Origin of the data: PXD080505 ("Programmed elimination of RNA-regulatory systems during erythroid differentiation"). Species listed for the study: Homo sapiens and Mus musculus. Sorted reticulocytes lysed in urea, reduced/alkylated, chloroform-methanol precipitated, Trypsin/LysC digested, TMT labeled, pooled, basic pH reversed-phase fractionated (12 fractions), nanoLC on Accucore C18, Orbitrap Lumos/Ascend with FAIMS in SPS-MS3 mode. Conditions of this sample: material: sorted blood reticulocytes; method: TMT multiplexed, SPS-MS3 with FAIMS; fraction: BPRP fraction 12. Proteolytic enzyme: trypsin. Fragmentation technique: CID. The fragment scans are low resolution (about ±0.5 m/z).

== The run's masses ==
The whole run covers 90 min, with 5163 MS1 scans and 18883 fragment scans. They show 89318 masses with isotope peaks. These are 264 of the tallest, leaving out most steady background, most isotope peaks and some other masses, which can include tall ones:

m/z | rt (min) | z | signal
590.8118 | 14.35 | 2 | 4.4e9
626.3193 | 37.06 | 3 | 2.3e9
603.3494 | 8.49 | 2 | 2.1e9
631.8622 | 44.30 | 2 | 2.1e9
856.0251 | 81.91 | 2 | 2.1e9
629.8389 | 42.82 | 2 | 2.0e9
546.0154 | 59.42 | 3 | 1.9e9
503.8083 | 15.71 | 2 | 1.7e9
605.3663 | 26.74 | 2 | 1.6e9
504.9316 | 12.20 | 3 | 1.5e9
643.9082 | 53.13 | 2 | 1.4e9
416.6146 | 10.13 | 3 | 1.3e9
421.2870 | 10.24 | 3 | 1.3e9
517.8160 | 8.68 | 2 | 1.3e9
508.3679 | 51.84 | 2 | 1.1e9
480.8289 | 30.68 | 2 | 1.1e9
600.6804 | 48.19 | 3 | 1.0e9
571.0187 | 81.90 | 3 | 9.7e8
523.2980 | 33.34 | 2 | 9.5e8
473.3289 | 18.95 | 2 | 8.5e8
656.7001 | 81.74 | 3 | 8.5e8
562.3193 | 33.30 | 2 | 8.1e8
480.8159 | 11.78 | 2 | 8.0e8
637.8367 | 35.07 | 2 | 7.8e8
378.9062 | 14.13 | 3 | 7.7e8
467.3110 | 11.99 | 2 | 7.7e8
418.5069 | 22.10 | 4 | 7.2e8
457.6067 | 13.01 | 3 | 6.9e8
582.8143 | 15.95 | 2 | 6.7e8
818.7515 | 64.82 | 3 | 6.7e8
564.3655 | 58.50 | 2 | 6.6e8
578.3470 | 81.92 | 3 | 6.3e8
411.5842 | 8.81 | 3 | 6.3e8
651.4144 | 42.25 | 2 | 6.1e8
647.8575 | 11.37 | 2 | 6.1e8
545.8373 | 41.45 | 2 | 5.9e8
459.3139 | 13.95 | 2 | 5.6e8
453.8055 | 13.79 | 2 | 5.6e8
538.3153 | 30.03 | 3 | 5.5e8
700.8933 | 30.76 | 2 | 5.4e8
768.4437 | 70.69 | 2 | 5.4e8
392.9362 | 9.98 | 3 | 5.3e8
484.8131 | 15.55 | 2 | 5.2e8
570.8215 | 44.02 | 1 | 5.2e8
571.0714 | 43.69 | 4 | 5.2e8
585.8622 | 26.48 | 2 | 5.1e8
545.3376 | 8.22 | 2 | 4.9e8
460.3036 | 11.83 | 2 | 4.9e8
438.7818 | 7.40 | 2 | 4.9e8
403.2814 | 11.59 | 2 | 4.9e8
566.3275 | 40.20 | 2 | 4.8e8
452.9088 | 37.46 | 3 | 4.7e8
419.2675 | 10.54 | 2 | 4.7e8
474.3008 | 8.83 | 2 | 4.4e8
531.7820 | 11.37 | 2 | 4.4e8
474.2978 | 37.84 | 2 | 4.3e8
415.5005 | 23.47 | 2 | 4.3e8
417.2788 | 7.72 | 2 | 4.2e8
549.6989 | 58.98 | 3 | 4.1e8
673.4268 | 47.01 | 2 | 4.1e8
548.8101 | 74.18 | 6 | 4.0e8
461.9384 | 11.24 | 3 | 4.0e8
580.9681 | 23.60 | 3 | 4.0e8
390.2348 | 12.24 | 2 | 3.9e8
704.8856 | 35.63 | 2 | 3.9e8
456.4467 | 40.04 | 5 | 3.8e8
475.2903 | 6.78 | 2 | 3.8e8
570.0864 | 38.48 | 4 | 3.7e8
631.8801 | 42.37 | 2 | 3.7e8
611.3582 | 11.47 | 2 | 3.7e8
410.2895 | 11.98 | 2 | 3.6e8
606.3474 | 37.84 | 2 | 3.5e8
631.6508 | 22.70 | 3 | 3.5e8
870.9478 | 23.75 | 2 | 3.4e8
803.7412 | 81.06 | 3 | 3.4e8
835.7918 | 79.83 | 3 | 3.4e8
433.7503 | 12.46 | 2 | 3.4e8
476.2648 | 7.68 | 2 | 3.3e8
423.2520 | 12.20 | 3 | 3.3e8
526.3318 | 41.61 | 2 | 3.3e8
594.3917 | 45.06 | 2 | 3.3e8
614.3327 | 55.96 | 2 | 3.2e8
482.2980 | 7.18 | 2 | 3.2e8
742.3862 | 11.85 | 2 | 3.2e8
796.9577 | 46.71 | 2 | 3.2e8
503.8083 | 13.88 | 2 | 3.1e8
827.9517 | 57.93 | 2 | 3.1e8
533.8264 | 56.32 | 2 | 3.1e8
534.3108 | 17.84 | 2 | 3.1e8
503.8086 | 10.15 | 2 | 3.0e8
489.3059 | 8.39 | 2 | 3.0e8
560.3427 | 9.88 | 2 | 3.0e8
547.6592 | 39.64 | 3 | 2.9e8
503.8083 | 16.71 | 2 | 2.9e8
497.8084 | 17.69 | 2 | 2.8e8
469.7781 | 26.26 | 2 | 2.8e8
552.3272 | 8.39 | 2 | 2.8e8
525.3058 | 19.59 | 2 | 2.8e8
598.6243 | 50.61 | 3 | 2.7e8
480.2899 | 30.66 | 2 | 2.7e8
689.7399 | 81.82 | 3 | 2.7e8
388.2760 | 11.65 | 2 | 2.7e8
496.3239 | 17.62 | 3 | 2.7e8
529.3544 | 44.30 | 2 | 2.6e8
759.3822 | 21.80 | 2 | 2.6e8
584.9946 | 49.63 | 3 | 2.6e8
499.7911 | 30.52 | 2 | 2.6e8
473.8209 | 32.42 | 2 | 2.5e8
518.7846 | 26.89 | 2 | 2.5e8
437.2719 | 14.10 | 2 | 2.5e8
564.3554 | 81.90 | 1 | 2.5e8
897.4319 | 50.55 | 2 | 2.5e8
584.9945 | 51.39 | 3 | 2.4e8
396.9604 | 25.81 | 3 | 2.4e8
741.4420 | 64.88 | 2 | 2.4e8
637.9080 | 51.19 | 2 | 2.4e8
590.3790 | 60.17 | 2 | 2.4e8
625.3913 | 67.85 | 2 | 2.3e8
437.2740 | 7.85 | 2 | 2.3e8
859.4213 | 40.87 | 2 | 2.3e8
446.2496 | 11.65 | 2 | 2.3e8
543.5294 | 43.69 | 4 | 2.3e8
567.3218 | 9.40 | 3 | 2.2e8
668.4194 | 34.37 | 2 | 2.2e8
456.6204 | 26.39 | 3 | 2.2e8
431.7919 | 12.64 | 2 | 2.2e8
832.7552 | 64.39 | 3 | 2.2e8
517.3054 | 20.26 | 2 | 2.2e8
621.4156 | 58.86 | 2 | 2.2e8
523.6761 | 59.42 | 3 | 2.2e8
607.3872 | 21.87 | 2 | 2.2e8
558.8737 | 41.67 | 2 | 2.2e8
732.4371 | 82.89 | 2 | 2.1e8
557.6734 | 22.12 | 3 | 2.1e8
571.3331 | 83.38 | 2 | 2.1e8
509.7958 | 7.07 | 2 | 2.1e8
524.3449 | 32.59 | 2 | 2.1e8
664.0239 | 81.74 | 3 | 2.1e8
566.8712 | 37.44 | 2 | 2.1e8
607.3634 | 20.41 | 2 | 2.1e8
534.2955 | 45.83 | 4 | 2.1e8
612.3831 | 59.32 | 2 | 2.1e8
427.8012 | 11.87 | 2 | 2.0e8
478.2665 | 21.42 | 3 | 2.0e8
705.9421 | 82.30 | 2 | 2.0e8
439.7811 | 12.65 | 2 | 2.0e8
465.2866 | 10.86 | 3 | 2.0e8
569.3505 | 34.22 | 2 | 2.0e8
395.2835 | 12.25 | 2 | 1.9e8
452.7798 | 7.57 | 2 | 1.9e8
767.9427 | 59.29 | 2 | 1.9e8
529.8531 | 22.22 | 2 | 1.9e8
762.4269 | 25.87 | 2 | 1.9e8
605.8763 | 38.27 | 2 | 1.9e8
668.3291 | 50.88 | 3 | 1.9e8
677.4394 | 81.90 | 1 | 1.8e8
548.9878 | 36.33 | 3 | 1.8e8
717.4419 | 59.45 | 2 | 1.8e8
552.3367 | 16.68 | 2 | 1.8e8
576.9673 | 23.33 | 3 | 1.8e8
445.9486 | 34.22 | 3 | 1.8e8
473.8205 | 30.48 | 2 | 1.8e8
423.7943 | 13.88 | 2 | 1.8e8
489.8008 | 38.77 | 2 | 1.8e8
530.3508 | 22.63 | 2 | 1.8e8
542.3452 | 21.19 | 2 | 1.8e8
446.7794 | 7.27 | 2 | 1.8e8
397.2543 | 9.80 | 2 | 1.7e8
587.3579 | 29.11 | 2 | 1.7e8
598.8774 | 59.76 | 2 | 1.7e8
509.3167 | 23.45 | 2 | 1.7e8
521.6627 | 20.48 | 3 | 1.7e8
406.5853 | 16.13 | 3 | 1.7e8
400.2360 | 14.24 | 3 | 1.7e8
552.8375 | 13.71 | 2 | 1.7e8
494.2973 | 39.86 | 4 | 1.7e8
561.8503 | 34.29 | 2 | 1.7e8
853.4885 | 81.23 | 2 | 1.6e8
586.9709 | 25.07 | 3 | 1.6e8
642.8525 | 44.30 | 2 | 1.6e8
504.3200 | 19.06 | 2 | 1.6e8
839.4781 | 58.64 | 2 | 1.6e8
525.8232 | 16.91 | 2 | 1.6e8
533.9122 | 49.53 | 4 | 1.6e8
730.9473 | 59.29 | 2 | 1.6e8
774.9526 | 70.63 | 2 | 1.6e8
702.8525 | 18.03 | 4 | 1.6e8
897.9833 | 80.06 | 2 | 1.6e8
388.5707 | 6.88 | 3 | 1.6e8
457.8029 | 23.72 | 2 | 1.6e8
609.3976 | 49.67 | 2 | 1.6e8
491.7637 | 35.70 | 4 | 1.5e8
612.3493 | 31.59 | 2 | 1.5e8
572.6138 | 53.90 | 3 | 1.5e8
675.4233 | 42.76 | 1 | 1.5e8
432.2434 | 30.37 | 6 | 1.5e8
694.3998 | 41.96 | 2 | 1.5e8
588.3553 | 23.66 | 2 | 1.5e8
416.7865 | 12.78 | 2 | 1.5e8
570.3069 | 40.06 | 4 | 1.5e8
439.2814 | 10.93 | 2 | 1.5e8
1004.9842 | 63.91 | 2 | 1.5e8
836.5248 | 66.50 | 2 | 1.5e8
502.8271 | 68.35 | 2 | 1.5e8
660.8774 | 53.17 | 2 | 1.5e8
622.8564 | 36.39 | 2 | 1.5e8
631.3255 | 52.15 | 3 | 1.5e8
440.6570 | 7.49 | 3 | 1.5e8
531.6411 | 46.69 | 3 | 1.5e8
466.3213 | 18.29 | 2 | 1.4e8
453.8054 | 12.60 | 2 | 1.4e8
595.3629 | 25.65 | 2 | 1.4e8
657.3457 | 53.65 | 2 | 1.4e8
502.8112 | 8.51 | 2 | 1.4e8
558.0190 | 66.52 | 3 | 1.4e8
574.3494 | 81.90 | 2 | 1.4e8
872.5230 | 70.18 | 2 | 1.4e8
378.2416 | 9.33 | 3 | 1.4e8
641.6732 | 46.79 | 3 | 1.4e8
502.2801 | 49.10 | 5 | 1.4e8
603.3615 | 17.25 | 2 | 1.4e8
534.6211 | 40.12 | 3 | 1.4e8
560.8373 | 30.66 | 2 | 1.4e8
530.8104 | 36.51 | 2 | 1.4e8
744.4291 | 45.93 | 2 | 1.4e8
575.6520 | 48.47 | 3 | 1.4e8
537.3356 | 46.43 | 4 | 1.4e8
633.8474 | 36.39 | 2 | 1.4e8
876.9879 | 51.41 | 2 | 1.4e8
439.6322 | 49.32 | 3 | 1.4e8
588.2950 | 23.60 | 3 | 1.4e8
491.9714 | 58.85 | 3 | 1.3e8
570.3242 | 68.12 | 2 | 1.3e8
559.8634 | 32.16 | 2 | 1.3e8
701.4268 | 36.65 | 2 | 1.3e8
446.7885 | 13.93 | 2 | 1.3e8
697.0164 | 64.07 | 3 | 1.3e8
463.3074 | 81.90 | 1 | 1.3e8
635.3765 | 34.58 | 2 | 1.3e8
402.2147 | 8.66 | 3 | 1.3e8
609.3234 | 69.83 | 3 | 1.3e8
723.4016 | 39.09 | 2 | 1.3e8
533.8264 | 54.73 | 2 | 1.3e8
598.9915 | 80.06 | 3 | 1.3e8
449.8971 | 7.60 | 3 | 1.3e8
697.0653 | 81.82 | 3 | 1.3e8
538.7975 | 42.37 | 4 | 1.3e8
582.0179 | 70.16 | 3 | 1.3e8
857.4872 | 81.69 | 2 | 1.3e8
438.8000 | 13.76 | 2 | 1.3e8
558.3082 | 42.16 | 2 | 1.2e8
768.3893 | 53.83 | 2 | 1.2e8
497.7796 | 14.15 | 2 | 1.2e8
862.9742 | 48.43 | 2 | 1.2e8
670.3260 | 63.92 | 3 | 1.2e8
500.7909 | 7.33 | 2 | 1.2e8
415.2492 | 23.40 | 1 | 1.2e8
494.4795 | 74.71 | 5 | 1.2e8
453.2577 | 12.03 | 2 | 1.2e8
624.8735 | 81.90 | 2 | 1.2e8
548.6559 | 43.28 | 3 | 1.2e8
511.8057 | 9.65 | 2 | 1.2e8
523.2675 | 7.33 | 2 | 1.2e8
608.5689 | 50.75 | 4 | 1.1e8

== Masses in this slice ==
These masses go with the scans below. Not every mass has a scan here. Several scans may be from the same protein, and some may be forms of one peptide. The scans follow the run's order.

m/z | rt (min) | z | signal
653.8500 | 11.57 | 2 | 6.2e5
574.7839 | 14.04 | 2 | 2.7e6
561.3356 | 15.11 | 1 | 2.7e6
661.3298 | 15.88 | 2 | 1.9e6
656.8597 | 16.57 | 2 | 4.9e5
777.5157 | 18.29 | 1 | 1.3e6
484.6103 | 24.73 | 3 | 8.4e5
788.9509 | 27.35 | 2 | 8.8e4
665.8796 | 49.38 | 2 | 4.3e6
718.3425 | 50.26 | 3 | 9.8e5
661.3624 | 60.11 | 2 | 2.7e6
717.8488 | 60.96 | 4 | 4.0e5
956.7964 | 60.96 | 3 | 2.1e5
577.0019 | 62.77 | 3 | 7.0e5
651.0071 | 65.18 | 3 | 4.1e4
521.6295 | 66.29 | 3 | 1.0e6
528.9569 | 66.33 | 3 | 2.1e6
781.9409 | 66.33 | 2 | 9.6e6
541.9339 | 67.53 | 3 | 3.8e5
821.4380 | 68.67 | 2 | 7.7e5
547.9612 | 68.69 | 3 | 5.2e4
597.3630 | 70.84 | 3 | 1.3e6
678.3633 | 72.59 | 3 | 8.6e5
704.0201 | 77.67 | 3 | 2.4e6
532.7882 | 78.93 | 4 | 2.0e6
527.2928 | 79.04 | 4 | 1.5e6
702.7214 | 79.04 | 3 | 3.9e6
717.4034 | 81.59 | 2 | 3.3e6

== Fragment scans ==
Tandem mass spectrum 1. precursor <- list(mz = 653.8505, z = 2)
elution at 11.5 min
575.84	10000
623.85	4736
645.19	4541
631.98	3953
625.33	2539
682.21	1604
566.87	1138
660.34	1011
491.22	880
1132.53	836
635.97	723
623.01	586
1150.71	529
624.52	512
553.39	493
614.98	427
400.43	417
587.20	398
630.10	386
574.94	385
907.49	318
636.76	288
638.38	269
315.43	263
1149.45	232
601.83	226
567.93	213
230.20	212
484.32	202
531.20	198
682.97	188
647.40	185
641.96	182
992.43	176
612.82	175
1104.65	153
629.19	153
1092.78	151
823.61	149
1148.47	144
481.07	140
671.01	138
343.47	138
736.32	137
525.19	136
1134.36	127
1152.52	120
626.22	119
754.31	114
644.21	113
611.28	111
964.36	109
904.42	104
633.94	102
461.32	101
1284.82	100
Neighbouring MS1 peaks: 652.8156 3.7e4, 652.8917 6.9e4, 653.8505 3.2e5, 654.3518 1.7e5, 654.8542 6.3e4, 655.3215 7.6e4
Candidate: [+229.1629]-LTSEPQPQR + a sodium ion in place of a proton (+21.982 Da) (site open)
Estimated probability: 90%
Peak labels:
  645.19 precursor-18^2+
  625.33 y5
  682.21 b4
  1132.53 b8
  907.49 b6
  626.22 y5 isotope

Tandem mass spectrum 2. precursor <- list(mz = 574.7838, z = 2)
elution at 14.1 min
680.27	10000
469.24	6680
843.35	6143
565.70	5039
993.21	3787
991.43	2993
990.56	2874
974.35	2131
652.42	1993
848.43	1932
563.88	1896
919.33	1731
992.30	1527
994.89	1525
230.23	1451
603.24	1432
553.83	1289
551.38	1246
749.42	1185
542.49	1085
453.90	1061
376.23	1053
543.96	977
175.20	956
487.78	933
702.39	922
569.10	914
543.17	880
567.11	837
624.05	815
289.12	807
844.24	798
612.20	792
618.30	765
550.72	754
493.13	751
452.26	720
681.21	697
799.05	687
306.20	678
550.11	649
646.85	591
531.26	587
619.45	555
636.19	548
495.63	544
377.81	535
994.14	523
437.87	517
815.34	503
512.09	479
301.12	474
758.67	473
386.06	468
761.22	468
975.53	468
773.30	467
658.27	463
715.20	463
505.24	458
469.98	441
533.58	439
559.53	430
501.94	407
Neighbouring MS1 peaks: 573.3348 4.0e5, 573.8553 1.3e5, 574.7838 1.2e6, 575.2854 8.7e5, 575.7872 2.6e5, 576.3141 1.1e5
Candidate: [+229.1629]-ASYEYMR
Estimated probability: 85%
Peak labels:
  680.27 b4
  469.24 y3
  843.35 b5
  565.70 precursor-18^2+
  974.35 b6
  848.43 y6
  551.38 b3
  175.20 y1
  289.12 y2-17
  844.24 b5 isotope
  452.26 y3-17
  681.21 b4 isotope
  306.20 y2
  301.12 b1
  761.22 y5
  975.53 b6 isotope

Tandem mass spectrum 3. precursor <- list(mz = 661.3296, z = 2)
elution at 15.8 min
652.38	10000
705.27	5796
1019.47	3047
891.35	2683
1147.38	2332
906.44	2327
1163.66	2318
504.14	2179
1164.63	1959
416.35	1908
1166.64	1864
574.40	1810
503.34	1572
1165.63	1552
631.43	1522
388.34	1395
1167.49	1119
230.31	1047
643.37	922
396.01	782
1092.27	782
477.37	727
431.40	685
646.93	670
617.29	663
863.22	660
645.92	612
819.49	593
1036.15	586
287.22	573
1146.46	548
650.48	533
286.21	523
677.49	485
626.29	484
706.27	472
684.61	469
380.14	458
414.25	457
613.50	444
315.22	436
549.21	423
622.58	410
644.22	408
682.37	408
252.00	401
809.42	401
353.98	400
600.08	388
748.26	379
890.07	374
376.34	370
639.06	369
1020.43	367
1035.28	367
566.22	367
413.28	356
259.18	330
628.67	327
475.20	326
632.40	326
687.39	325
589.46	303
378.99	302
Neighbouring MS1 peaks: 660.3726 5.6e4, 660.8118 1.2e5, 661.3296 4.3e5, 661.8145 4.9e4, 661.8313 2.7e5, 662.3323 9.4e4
Candidate: [+229.1629]-GESAMWQQR
Estimated probability: 99%
Peak labels:
  652.38 precursor-18^2+
  705.27 b5
  1019.47 b7
  891.35 b6
  1147.38 b8
  906.44 y7
  416.35 b2
  574.40 b4
  503.34 b3
  388.34 a2
  431.40 y3
  617.29 y4
  819.49 y6
  287.22 b1
  286.21 y2-17
  706.27 b5 isotope
  414.25 y3-17
  748.26 y5
  1020.43 b7 isotope
  413.28 y3-18
  259.18 a1
  475.20 a3
  687.39 b5-18

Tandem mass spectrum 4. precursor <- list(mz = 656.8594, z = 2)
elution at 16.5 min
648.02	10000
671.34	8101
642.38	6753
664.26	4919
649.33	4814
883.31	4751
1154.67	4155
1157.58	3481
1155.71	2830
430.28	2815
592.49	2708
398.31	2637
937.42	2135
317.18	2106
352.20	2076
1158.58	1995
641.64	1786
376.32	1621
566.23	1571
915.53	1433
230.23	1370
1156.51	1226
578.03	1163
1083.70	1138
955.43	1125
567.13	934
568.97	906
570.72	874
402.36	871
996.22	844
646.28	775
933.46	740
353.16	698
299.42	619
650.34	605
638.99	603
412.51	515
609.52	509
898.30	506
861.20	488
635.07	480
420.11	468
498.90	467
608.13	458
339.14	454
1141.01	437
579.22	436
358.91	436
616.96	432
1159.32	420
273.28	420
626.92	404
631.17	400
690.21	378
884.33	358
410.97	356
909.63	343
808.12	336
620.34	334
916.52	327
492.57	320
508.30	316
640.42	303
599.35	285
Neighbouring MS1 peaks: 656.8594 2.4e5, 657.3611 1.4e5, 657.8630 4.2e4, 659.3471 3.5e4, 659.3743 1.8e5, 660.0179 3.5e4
Candidate: [+229.1629]-SIPDGSEK[+229.1629] + a sodium ion in place of a proton (+21.982 Da) (site open)
Estimated probability: 90%
Peak labels:
  648.02 precursor-18^2+
  664.26 b4
  649.33 y4
  883.31 y6
  430.28 b2
  592.49 y3
  937.42 b7
  317.18 b1
  376.32 y1
  402.36 a2
  646.28 b4-18
  650.34 y4 isotope
  498.90 y7^2+
  884.33 y6 isotope

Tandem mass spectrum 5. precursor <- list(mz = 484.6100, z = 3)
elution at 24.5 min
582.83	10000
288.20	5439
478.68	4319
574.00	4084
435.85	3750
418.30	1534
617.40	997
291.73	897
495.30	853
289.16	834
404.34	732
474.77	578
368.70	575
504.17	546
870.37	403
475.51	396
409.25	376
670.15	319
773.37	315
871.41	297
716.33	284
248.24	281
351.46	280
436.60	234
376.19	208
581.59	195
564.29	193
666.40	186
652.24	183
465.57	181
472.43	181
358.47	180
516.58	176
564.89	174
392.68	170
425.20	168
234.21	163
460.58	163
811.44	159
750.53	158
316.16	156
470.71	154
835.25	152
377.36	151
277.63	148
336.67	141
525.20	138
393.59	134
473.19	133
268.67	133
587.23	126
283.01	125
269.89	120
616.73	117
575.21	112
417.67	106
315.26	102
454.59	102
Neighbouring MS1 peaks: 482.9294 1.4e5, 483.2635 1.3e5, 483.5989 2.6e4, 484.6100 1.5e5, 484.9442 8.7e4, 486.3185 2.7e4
Candidate: [+229.1629]-QHSPGVLTDLR
Estimated probability: 99%
Peak labels:
  582.83 b9^2+
  288.20 y2
  478.68 precursor-18^3+
  574.00 b9-18^2+
  435.85 y8^2+
  418.30 b6^2+
  617.40 y5
  291.73 b3^2+
  495.30 b2
  474.77 b7^2+
  368.70 b5^2+
  504.17 y4
  870.37 y8
  409.25 b6-18^2+
  773.37 y7
  716.33 y6
  248.24 b2^2+

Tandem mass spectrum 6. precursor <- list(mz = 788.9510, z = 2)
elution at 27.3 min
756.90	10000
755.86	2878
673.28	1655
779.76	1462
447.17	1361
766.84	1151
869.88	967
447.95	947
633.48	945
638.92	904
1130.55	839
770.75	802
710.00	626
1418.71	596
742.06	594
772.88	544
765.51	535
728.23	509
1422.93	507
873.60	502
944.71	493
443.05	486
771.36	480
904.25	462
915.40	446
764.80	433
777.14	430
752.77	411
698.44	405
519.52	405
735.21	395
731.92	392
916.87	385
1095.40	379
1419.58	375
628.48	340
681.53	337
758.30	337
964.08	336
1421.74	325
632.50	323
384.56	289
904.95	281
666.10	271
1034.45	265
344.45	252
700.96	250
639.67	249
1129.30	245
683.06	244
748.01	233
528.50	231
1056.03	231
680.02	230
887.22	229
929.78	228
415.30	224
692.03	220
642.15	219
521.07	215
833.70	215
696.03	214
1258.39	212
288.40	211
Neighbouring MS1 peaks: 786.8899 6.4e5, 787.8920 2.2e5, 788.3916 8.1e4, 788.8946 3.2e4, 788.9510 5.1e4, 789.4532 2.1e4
Candidate: no peptide assigned

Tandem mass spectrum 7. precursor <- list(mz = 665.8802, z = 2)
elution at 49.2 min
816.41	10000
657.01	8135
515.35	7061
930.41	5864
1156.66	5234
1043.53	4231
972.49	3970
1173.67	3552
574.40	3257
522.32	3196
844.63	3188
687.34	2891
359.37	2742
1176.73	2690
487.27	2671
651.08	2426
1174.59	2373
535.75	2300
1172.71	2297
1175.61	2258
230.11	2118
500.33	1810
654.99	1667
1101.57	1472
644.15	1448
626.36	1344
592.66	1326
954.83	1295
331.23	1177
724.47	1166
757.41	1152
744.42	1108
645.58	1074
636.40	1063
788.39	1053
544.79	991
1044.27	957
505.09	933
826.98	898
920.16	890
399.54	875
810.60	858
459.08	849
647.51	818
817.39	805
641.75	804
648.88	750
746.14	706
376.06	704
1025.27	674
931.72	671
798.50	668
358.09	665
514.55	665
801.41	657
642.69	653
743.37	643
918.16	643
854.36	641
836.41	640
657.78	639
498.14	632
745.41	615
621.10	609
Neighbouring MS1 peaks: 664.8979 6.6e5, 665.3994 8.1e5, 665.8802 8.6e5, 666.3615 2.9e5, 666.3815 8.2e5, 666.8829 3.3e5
Candidate: [+229.1629]-EQSLENLIR
Estimated probability: 99%
Peak labels:
  816.41 b5
  657.01 precursor-18^2+
  515.35 y4
  930.41 b6
  1156.66 b8
  1043.53 b7
  972.49 y8
  574.40 b3
  844.63 y7
  687.34 b4
  487.27 b2
  626.36 y5-18
  331.23 a1
  757.41 y6
  788.39 a5
  817.39 b5 isotope
  798.50 b5-18

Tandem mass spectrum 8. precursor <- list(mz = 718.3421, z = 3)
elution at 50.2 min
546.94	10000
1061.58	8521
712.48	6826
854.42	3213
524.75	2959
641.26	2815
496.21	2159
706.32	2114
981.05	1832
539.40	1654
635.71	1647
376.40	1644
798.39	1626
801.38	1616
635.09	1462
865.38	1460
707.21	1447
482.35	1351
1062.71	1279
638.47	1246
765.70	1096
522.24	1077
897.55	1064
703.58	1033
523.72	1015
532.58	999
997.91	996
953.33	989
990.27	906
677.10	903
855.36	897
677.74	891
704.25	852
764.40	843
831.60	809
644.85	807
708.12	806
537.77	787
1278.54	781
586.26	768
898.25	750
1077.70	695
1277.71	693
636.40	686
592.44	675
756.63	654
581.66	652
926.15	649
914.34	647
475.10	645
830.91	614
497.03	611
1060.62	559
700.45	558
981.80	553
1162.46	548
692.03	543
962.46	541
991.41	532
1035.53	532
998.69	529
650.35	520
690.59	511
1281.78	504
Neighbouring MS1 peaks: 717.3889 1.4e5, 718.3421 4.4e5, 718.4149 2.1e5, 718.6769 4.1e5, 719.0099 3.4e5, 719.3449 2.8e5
Candidate: [+229.1629]-SMQMFHTPVTSAMQGDR
Estimated probability: 99%
Peak labels:
  546.94 b7^2+
  1061.58 y10
  712.48 precursor-18^3+
  854.42 b5
  496.21 b6^2+
  981.05 b16-18^2+
  865.38 y8
  1062.71 y10 isotope
  990.27 b16^2+
  677.10 y6
  855.36 b5 isotope
  764.40 y7
  644.85 b9^2+
  586.26 b8-18^2+
  581.66 y11^2+
  475.10 y4
  830.91 b13-18^2+
  1162.46 y11
  650.35 y12^2+

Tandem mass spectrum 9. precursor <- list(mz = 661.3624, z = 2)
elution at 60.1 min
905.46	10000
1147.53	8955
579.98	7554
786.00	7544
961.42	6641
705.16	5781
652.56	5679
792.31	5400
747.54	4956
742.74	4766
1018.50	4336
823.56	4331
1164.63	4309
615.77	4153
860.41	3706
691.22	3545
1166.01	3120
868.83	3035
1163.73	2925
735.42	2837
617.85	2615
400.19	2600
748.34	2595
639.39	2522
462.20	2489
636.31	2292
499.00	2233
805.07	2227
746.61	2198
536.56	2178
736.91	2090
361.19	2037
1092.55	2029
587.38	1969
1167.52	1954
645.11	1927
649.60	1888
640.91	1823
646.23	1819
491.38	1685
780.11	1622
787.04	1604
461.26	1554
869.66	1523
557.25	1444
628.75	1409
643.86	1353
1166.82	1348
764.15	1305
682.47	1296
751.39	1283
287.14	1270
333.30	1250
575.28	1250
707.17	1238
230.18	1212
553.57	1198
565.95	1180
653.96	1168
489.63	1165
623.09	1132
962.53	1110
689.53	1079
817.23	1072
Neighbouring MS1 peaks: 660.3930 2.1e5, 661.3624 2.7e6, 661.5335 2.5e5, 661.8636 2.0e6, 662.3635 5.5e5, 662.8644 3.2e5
Candidate: [+229.1629]-MTIC[+57.0215]GILER
Estimated probability: 99%
Peak labels:
  905.46 b6
  1147.53 b8
  961.42 y8
  652.56 precursor-18^2+
  792.31 b5
  1018.50 b7
  860.41 y7
  735.42 b4
  400.19 y3-17
  462.20 b2
  361.19 b1
  587.38 y5
  557.25 b3-18
  575.28 b3
  962.53 y8 isotope

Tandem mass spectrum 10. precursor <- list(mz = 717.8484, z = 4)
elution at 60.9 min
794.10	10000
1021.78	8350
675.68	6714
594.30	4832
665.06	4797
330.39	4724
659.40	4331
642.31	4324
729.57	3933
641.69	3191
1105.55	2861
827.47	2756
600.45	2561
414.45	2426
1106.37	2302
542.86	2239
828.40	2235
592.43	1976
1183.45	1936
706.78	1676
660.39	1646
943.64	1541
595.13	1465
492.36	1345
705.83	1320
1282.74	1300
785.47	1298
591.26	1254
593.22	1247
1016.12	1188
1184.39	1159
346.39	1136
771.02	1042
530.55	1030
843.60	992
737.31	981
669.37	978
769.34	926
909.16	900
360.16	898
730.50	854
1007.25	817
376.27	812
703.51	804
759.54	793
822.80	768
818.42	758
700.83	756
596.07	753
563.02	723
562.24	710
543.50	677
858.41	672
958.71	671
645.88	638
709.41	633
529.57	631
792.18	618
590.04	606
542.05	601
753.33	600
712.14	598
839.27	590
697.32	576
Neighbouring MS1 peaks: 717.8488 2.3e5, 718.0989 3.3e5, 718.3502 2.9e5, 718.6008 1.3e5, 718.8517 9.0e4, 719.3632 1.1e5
Candidate: [+229.1629]-SYNPFDDDVEEEDTRPAPWK[+229.1629]
Estimated probability: 99%
Peak labels:
  794.10 y11^2+
  1021.78 b15^2+
  594.30 b3
  665.06 y9^2+
  330.39 y3^2+
  659.40 y3
  729.57 y10^2+
  1105.55 b17^2+
  827.47 y5
  600.45 y8^2+
  414.45 y5^2+
  542.86 y7^2+
  592.43 b8^2+
  1183.45 b8
  706.78 b10^2+
  660.39 y3 isotope
  943.64 b14^2+
  595.13 b3 isotope
  492.36 y6^2+
  1282.74 b9
  1016.12 y15^2+
  1184.39 b8 isotope
  346.39 b4^2+
  771.02 b11^2+
  843.60 y12^2+
  376.27 y1
  562.24 y2
  958.71 y14^2+
  697.32 b10-18^2+

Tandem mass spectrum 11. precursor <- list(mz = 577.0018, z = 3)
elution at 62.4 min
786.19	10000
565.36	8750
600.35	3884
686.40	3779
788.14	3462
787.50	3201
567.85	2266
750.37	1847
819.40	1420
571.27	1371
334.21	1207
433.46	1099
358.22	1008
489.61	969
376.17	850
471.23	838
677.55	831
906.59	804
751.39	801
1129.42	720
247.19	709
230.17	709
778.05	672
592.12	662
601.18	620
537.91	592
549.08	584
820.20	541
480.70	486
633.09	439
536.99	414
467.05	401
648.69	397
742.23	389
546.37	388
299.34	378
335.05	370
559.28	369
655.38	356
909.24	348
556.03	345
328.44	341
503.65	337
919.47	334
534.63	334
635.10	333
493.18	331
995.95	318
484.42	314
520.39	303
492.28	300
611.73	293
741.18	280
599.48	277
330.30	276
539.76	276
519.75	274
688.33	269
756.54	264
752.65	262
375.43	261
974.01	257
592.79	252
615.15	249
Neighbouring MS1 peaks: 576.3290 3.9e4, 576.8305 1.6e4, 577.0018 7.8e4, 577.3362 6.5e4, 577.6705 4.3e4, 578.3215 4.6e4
Candidate: unknown

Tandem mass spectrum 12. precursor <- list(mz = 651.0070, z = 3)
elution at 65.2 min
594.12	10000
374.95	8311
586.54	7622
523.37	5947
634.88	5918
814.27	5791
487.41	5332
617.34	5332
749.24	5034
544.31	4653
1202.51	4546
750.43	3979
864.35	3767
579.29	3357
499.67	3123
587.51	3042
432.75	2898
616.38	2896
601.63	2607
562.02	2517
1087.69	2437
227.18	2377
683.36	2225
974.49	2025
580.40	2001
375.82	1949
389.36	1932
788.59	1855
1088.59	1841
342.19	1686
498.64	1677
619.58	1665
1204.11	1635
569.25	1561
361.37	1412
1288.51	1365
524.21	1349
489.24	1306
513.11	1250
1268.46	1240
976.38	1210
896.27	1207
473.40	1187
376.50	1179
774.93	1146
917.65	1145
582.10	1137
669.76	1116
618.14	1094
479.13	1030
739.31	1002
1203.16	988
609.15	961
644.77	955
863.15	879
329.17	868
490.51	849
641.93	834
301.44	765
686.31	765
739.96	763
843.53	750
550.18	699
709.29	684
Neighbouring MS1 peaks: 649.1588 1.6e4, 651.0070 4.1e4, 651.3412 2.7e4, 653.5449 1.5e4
Candidate: [+229.1629]-QEVPMC[+57.0215]IDPEFK[+229.1629]
Estimated probability: 99%
Peak labels:
  586.54 b3
  523.37 y2
  634.88 y8^2+
  814.27 b5
  487.41 b2
  749.24 y4
  544.31 b7^2+
  1202.51 b8
  864.35 y5
  587.51 b3 isotope
  432.75 y5^2+
  1087.69 b7
  683.36 b4 or y9^2+
  974.49 b6
  788.59 b11^2+ or y11-18^2+
  1088.59 b7 isotope
  569.25 y7^2+ or b3-17
  524.21 y2 isotope
  489.24 y6^2+
  1268.46 y8
  376.50 y1

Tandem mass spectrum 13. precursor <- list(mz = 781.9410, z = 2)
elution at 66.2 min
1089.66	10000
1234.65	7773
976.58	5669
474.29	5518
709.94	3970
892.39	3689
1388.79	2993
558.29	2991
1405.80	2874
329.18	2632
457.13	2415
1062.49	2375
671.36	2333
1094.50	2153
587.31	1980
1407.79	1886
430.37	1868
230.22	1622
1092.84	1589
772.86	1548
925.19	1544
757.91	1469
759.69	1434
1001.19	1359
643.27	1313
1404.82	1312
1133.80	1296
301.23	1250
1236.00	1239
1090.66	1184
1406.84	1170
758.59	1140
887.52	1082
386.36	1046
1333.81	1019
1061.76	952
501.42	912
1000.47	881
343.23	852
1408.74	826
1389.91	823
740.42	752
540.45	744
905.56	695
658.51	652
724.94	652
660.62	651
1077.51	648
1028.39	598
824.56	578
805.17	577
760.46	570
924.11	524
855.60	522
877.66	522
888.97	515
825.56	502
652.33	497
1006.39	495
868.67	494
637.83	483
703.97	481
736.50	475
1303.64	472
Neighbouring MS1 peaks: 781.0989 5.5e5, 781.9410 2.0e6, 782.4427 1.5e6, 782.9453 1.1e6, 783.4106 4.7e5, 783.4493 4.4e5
Candidate: [+229.1629]-VTAGISFAIPSDR
Estimated probability: 99%
Peak labels:
  1089.66 b9
  1234.65 y12
  976.58 b8
  474.29 y4
  892.39 y8
  1388.79 b12
  558.29 b4
  329.18 b1
  457.13 y4-17
  1062.49 y10
  671.36 b5
  587.31 y5
  430.37 b2
  772.86 precursor-18^2+
  1133.80 y11
  301.23 a1
  1090.66 b9 isotope
  758.59 b6
  887.52 b7-18
  501.42 b3
  1389.91 b12 isotope
  740.42 b6-18
  540.45 b4-18
  905.56 b7
  658.51 y6
  877.66 a7

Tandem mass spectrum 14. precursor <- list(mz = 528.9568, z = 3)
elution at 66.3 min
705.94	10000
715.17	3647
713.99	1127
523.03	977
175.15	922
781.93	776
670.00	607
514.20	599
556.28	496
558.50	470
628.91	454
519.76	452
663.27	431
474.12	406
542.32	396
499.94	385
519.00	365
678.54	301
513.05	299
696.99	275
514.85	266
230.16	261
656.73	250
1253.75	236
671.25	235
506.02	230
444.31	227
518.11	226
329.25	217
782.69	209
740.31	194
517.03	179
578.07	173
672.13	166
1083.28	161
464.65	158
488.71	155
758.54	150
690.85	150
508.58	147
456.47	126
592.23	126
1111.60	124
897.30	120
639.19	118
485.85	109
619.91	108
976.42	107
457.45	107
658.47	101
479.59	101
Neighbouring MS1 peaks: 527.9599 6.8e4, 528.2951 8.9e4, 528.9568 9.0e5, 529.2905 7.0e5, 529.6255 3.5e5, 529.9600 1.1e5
Candidate: unidentified

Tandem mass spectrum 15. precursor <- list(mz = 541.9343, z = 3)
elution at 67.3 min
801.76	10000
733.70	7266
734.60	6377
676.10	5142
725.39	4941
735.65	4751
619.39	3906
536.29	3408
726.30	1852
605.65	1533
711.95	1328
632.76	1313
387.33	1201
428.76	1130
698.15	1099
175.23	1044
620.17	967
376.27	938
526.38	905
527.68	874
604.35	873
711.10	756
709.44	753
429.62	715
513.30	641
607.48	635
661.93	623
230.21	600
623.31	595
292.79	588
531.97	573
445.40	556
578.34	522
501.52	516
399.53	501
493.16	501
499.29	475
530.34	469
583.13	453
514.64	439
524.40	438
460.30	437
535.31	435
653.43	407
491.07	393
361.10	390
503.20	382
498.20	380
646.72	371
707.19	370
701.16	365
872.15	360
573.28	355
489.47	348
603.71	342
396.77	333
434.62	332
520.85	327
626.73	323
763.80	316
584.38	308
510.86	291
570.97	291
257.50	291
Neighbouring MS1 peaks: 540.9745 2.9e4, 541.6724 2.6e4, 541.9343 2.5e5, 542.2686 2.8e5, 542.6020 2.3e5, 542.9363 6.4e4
Candidate: [+229.1629]-MVSGMYMGELVR and a sodium ion in place of a proton (+21.982 Da), position not fixed by the fragments
Estimated probability: 90%
Peak labels:
  676.10 b10^2+
  725.39 b11^2+
  619.39 b9^2+
  536.29 precursor-18^3+
  632.76 y11^2+
  387.33 y3
  175.23 y1
  604.35 b4
  445.40 y7^2+
  460.30 b2
  510.86 y8^2+

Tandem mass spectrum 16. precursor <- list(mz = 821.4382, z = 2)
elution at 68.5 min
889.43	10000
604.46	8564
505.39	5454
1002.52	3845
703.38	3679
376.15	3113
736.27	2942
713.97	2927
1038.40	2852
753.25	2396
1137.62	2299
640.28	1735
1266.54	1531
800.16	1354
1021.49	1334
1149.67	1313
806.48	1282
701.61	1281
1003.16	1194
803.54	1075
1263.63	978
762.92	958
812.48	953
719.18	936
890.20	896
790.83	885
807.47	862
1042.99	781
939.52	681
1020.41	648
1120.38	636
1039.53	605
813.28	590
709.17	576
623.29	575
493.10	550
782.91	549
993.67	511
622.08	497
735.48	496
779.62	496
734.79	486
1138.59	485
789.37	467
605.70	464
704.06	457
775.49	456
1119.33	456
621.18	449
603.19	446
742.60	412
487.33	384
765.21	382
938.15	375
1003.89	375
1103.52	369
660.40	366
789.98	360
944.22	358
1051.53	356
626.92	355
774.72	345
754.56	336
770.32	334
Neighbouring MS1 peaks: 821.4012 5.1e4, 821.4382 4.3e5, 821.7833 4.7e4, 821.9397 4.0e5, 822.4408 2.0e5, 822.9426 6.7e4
Candidate: SQYNFIADVVEK[+229.1629]
Estimated probability: 99%
Peak labels:
  889.43 y6
  604.46 y3
  505.39 y2
  1002.52 y7
  703.38 y4
  376.15 y1
  736.27 b6-17
  713.97 y10^2+
  1038.40 b9
  753.25 b6
  1137.62 b10
  640.28 b5
  1266.54 b11
  1021.49 b9-17
  1149.67 y8
  1263.63 y9
  812.48 precursor-18^2+
  1020.41 b9-18
  1120.38 b10-17
  1039.53 b9 isotope
  493.10 b4
  1138.59 b10 isotope
  487.33 y2-18

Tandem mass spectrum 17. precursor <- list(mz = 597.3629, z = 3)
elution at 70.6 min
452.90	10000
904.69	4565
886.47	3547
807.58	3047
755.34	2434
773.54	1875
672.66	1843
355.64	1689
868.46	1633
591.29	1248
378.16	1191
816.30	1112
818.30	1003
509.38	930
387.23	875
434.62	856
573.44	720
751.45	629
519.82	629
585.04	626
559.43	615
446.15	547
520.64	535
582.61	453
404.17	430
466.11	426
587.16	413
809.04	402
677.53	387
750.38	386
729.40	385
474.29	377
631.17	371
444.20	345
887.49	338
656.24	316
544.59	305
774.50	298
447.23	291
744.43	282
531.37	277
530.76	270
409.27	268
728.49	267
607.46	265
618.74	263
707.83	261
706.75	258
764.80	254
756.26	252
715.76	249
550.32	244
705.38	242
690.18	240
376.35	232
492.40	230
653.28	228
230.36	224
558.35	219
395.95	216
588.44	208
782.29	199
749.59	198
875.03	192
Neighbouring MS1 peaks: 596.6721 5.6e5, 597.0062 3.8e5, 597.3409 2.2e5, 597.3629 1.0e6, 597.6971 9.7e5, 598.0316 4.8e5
Candidate: [+229.1629]-TDLITLPPHVTVVR
Estimated probability: 99%
Peak labels:
  452.90 y8^2+
  904.69 y8
  886.47 b6
  807.58 y7
  773.54 b5
  672.66 b4 or y12^2+
  509.38 y9^2+
  387.23 b5^2+
  573.44 y5
  559.43 b3
  474.29 y4
  887.49 b6 isotope
  774.50 b5 isotope
  531.37 a3
  492.40 b7^2+

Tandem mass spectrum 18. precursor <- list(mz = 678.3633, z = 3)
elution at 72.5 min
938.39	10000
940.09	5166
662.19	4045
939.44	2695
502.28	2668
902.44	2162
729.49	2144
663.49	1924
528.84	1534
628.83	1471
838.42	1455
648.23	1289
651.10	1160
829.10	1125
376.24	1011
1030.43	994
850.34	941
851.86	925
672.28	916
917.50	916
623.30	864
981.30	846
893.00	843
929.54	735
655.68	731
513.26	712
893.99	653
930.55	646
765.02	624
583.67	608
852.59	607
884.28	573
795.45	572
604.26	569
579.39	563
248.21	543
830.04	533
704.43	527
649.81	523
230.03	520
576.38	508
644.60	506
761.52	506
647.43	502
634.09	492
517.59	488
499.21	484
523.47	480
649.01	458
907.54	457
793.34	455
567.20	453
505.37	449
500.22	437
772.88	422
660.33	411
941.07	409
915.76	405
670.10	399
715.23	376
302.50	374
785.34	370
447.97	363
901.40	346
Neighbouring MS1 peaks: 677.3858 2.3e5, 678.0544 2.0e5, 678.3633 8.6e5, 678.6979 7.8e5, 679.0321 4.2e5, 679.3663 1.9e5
Candidate: [+229.1629]-TIC[+57.0215]AILENYQAEK[+229.1629], carrying a sodium ion in place of a proton (+21.982 Da) at an undetermined site
Estimated probability: 40%
Peak labels:
  729.49 b10^2+
  376.24 y1
  850.34 y5-17
  851.86 y12^2+
  623.30 y8^2+
  981.30 y6
  765.02 b11^2+
  795.45 y11^2+
  604.26 b3
  704.43 y4
  505.37 y2
  901.40 b6

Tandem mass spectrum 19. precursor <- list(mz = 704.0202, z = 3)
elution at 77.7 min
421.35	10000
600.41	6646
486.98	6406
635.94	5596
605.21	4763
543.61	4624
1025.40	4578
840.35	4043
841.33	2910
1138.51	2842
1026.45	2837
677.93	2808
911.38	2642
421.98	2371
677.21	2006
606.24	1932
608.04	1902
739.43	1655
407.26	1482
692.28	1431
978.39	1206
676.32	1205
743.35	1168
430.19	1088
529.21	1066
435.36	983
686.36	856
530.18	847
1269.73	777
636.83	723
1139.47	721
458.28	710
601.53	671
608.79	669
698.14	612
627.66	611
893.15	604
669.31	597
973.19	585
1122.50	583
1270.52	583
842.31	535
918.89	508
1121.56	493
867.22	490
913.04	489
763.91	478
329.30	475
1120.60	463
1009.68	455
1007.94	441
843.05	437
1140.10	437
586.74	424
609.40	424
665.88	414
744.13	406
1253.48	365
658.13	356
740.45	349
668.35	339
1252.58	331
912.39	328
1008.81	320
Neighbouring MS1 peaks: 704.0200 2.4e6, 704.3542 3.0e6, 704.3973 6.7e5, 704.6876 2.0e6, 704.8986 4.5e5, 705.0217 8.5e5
Candidate: [+229.1629]-VEFVHMLNATMC[+57.0215]ATTR
Estimated probability: 99%
Peak labels:
  421.35 b5^2+
  600.41 b8^2+
  486.98 b6^2+
  635.94 b9^2+
  605.21 b3
  543.61 b7^2+
  1025.40 y9
  840.35 y7
  1138.51 y10
  1026.45 y9 isotope
  911.38 y8
  606.24 b3 isotope
  608.04 y5
  739.43 y6
  676.32 a4
  743.35 b11-17^2+ or b11-18^2+
  430.19 a2 or y4-18
  686.36 b10^2+ or b4-18
  1269.73 y11
  1139.47 y10 isotope
  458.28 b2
  698.14 precursor-18^3+
  329.30 b1
  740.45 y6 isotope
  912.39 y8 isotope

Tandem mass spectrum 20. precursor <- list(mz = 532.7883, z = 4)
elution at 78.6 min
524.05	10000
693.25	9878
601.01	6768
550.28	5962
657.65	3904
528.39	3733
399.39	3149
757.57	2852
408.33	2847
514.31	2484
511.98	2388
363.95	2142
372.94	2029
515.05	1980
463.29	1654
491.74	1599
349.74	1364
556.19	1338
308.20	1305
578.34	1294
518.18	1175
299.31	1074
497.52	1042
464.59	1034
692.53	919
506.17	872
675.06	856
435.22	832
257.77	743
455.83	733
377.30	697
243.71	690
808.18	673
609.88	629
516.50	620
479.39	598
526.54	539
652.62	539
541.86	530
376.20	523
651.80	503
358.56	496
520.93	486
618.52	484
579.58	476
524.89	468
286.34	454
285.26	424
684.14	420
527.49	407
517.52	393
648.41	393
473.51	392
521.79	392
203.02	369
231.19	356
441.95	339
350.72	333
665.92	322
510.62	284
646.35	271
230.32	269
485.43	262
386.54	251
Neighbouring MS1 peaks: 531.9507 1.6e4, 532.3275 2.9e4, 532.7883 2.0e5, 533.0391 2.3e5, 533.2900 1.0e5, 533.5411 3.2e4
Candidate: [+229.1629]-FHTEALTALLSDDSK[+229.1629] plus a sodium ion in place of a proton (+21.982 Da), site not determined
Estimated probability: 90%
Peak labels:
  693.25 y11^2+
  601.01 y9^2+
  550.28 y8^2+
  657.65 y10^2+
  528.39 precursor-18^4+
  757.57 y12^2+
  408.33 b5^2+
  514.31 b2
  372.94 b4^2+
  515.05 y7^2+
  463.29 y2
  308.20 b3^2+
  578.34 y3
  377.30 b1
  376.20 y1

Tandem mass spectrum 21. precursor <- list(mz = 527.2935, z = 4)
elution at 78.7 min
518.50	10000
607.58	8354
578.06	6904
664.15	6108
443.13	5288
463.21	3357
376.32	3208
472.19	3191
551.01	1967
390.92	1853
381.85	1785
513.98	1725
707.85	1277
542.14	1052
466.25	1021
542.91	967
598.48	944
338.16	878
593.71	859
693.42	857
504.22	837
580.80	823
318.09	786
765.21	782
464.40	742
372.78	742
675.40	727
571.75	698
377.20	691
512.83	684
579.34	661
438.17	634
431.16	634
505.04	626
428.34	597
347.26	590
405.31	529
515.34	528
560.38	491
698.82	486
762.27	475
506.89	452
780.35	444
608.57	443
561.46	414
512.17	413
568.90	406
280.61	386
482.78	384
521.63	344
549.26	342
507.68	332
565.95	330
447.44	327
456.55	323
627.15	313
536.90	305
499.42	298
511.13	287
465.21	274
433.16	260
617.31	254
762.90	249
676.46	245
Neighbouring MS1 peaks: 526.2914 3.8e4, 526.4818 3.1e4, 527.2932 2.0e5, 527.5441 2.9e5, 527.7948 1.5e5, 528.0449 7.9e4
Relative to scan 20, the neutral mass is about 21.98 Da lighter. Shared peaks include scan 20's b2, y1, y2 and y3. Moved by the same mass, divided by the ion's charge: that scan's y7^2+ to 504.22.
Candidate: [+229.1629]-FHTEALTALLSDDSK[+229.1629]
Estimated probability: 99%
Peak labels:
  607.58 b9^2+
  578.06 y3
  664.15 b10^2+
  463.21 y2
  376.32 y1
  551.01 b8^2+
  390.92 y5^2+
  513.98 b2
  707.85 b11^2+
  598.48 b9-18^2+
  693.42 y4
  504.22 y7^2+
  580.80 y9-18^2+
  464.40 y2 isotope
  780.35 y5

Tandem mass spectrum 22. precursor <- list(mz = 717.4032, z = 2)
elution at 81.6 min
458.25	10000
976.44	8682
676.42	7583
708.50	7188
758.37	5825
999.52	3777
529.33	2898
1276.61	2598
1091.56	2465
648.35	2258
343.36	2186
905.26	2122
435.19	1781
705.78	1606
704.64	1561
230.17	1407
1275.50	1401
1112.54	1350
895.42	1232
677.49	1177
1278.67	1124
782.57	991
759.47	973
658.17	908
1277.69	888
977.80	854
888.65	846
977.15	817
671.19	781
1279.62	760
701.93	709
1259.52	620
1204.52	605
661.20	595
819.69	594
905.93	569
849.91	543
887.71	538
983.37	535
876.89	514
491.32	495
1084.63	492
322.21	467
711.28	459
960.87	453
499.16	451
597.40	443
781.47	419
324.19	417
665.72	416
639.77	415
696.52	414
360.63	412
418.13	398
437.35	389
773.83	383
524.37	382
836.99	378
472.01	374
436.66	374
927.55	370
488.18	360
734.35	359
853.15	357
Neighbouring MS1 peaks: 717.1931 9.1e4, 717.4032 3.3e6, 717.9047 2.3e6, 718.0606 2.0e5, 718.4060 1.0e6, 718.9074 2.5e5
Candidate: [+229.1629]-LDAFPPELFR
Estimated probability: 99%
Peak labels:
  458.25 b2
  976.44 y8
  676.42 b4
  708.50 precursor-18^2+
  758.37 y6
  999.52 b7
  529.33 b3
  1091.56 y9
  648.35 a4
  343.36 b1
  435.19 y3
  1112.54 b8
  677.49 b4 isotope
  759.47 y6 isotope
  1259.52 b9
  1084.63 a8
  322.21 y2
  418.13 y3-17

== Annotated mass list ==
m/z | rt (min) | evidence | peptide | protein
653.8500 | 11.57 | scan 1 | [+229.1629]-LTSEPQPQR and a sodium ion in place of a proton (+21.982 Da), position not fixed by the fragments | Rab14
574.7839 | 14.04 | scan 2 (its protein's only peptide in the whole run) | [+229.1629]-ASYEYMR | Plekhj1 (rests on one peptide)
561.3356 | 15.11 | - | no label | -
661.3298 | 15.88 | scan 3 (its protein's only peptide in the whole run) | [+229.1629]-GESAMWQQR | Golga2 (rests on one peptide)
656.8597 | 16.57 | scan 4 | [+229.1629]-SIPDGSEK[+229.1629] and a sodium ion in place of a proton (+21.982 Da), position not fixed by the fragments | Hk1
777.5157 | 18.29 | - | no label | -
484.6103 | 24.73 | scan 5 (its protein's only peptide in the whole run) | [+229.1629]-QHSPGVLTDLR | Dicer1 (rests on one peptide)
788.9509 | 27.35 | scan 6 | no label | -
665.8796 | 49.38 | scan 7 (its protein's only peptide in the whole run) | [+229.1629]-EQSLENLIR | Dph5 (rests on one peptide)
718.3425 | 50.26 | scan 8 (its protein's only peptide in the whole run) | [+229.1629]-SMQMFHTPVTSAMQGDR | Eefsec (rests on one peptide)
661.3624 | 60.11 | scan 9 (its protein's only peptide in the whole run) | [+229.1629]-MTIC[+57.0215]GILER | Prune1 (rests on one peptide)
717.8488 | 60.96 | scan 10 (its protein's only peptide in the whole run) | [+229.1629]-SYNPFDDDVEEEDTRPAPWK[+229.1629] | Snap29 (rests on one peptide)
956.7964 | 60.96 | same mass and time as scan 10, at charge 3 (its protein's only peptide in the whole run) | [+229.1629]-SYNPFDDDVEEEDTRPAPWK[+229.1629] | Snap29 (rests on one peptide)
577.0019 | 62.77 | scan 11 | no label | -
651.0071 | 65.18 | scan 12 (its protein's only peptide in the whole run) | [+229.1629]-QEVPMC[+57.0215]IDPEFK[+229.1629] | Fam120b (rests on one peptide)
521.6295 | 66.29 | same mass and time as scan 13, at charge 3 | [+229.1629]-VTAGISFAIPSDR | Htra2 (or a close relative)
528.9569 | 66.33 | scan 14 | no label | -
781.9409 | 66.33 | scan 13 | [+229.1629]-VTAGISFAIPSDR | Htra2 (or a close relative)
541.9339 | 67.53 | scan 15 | [+229.1629]-MVSGMYMGELVR plus a sodium ion in place of a proton (+21.982 Da), site not determined | Hk1
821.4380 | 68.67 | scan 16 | SQYNFIADVVEK[+229.1629] | Htra2
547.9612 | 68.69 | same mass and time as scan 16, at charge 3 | SQYNFIADVVEK[+229.1629] | Htra2
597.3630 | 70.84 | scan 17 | [+229.1629]-TDLITLPPHVTVVR | Lrrc47
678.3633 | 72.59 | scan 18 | [+229.1629]-TIC[+57.0215]AILENYQAEK[+229.1629] and a sodium ion in place of a proton (+21.982 Da), position not fixed by the fragments (only a guess) | Sars1, if the peptide is right
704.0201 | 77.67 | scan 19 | [+229.1629]-VEFVHMLNATMC[+57.0215]ATTR | Sars1
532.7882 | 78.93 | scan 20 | [+229.1629]-FHTEALTALLSDDSK[+229.1629] plus a sodium ion in place of a proton (+21.982 Da), site not determined | Etf1
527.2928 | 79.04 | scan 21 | [+229.1629]-FHTEALTALLSDDSK[+229.1629] | Etf1
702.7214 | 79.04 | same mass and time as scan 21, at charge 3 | [+229.1629]-FHTEALTALLSDDSK[+229.1629] | Etf1
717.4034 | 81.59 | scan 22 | [+229.1629]-LDAFPPELFR | Lrrc47

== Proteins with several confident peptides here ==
- Scans 4 and 15: 2 peptides of Hexokinase-1 (Hk1, P17710). These scans cover residues 126-133 and 352-363 of its 974 residues.
- Scans 13 and 16: 2 peptides of Serine protease HTRA2, mitochondrial (Htra2, Q9JIY5). These scans cover residues 145-156 and 325-337 of its 458 residues. 1 of the peptides could also come from a close relative.
- Scans 17 and 22: 2 peptides of Leucine-rich repeat-containing protein 47 (Lrrc47, Q505F5). These scans cover residues 167-176 and 568-581 of its 581 residues.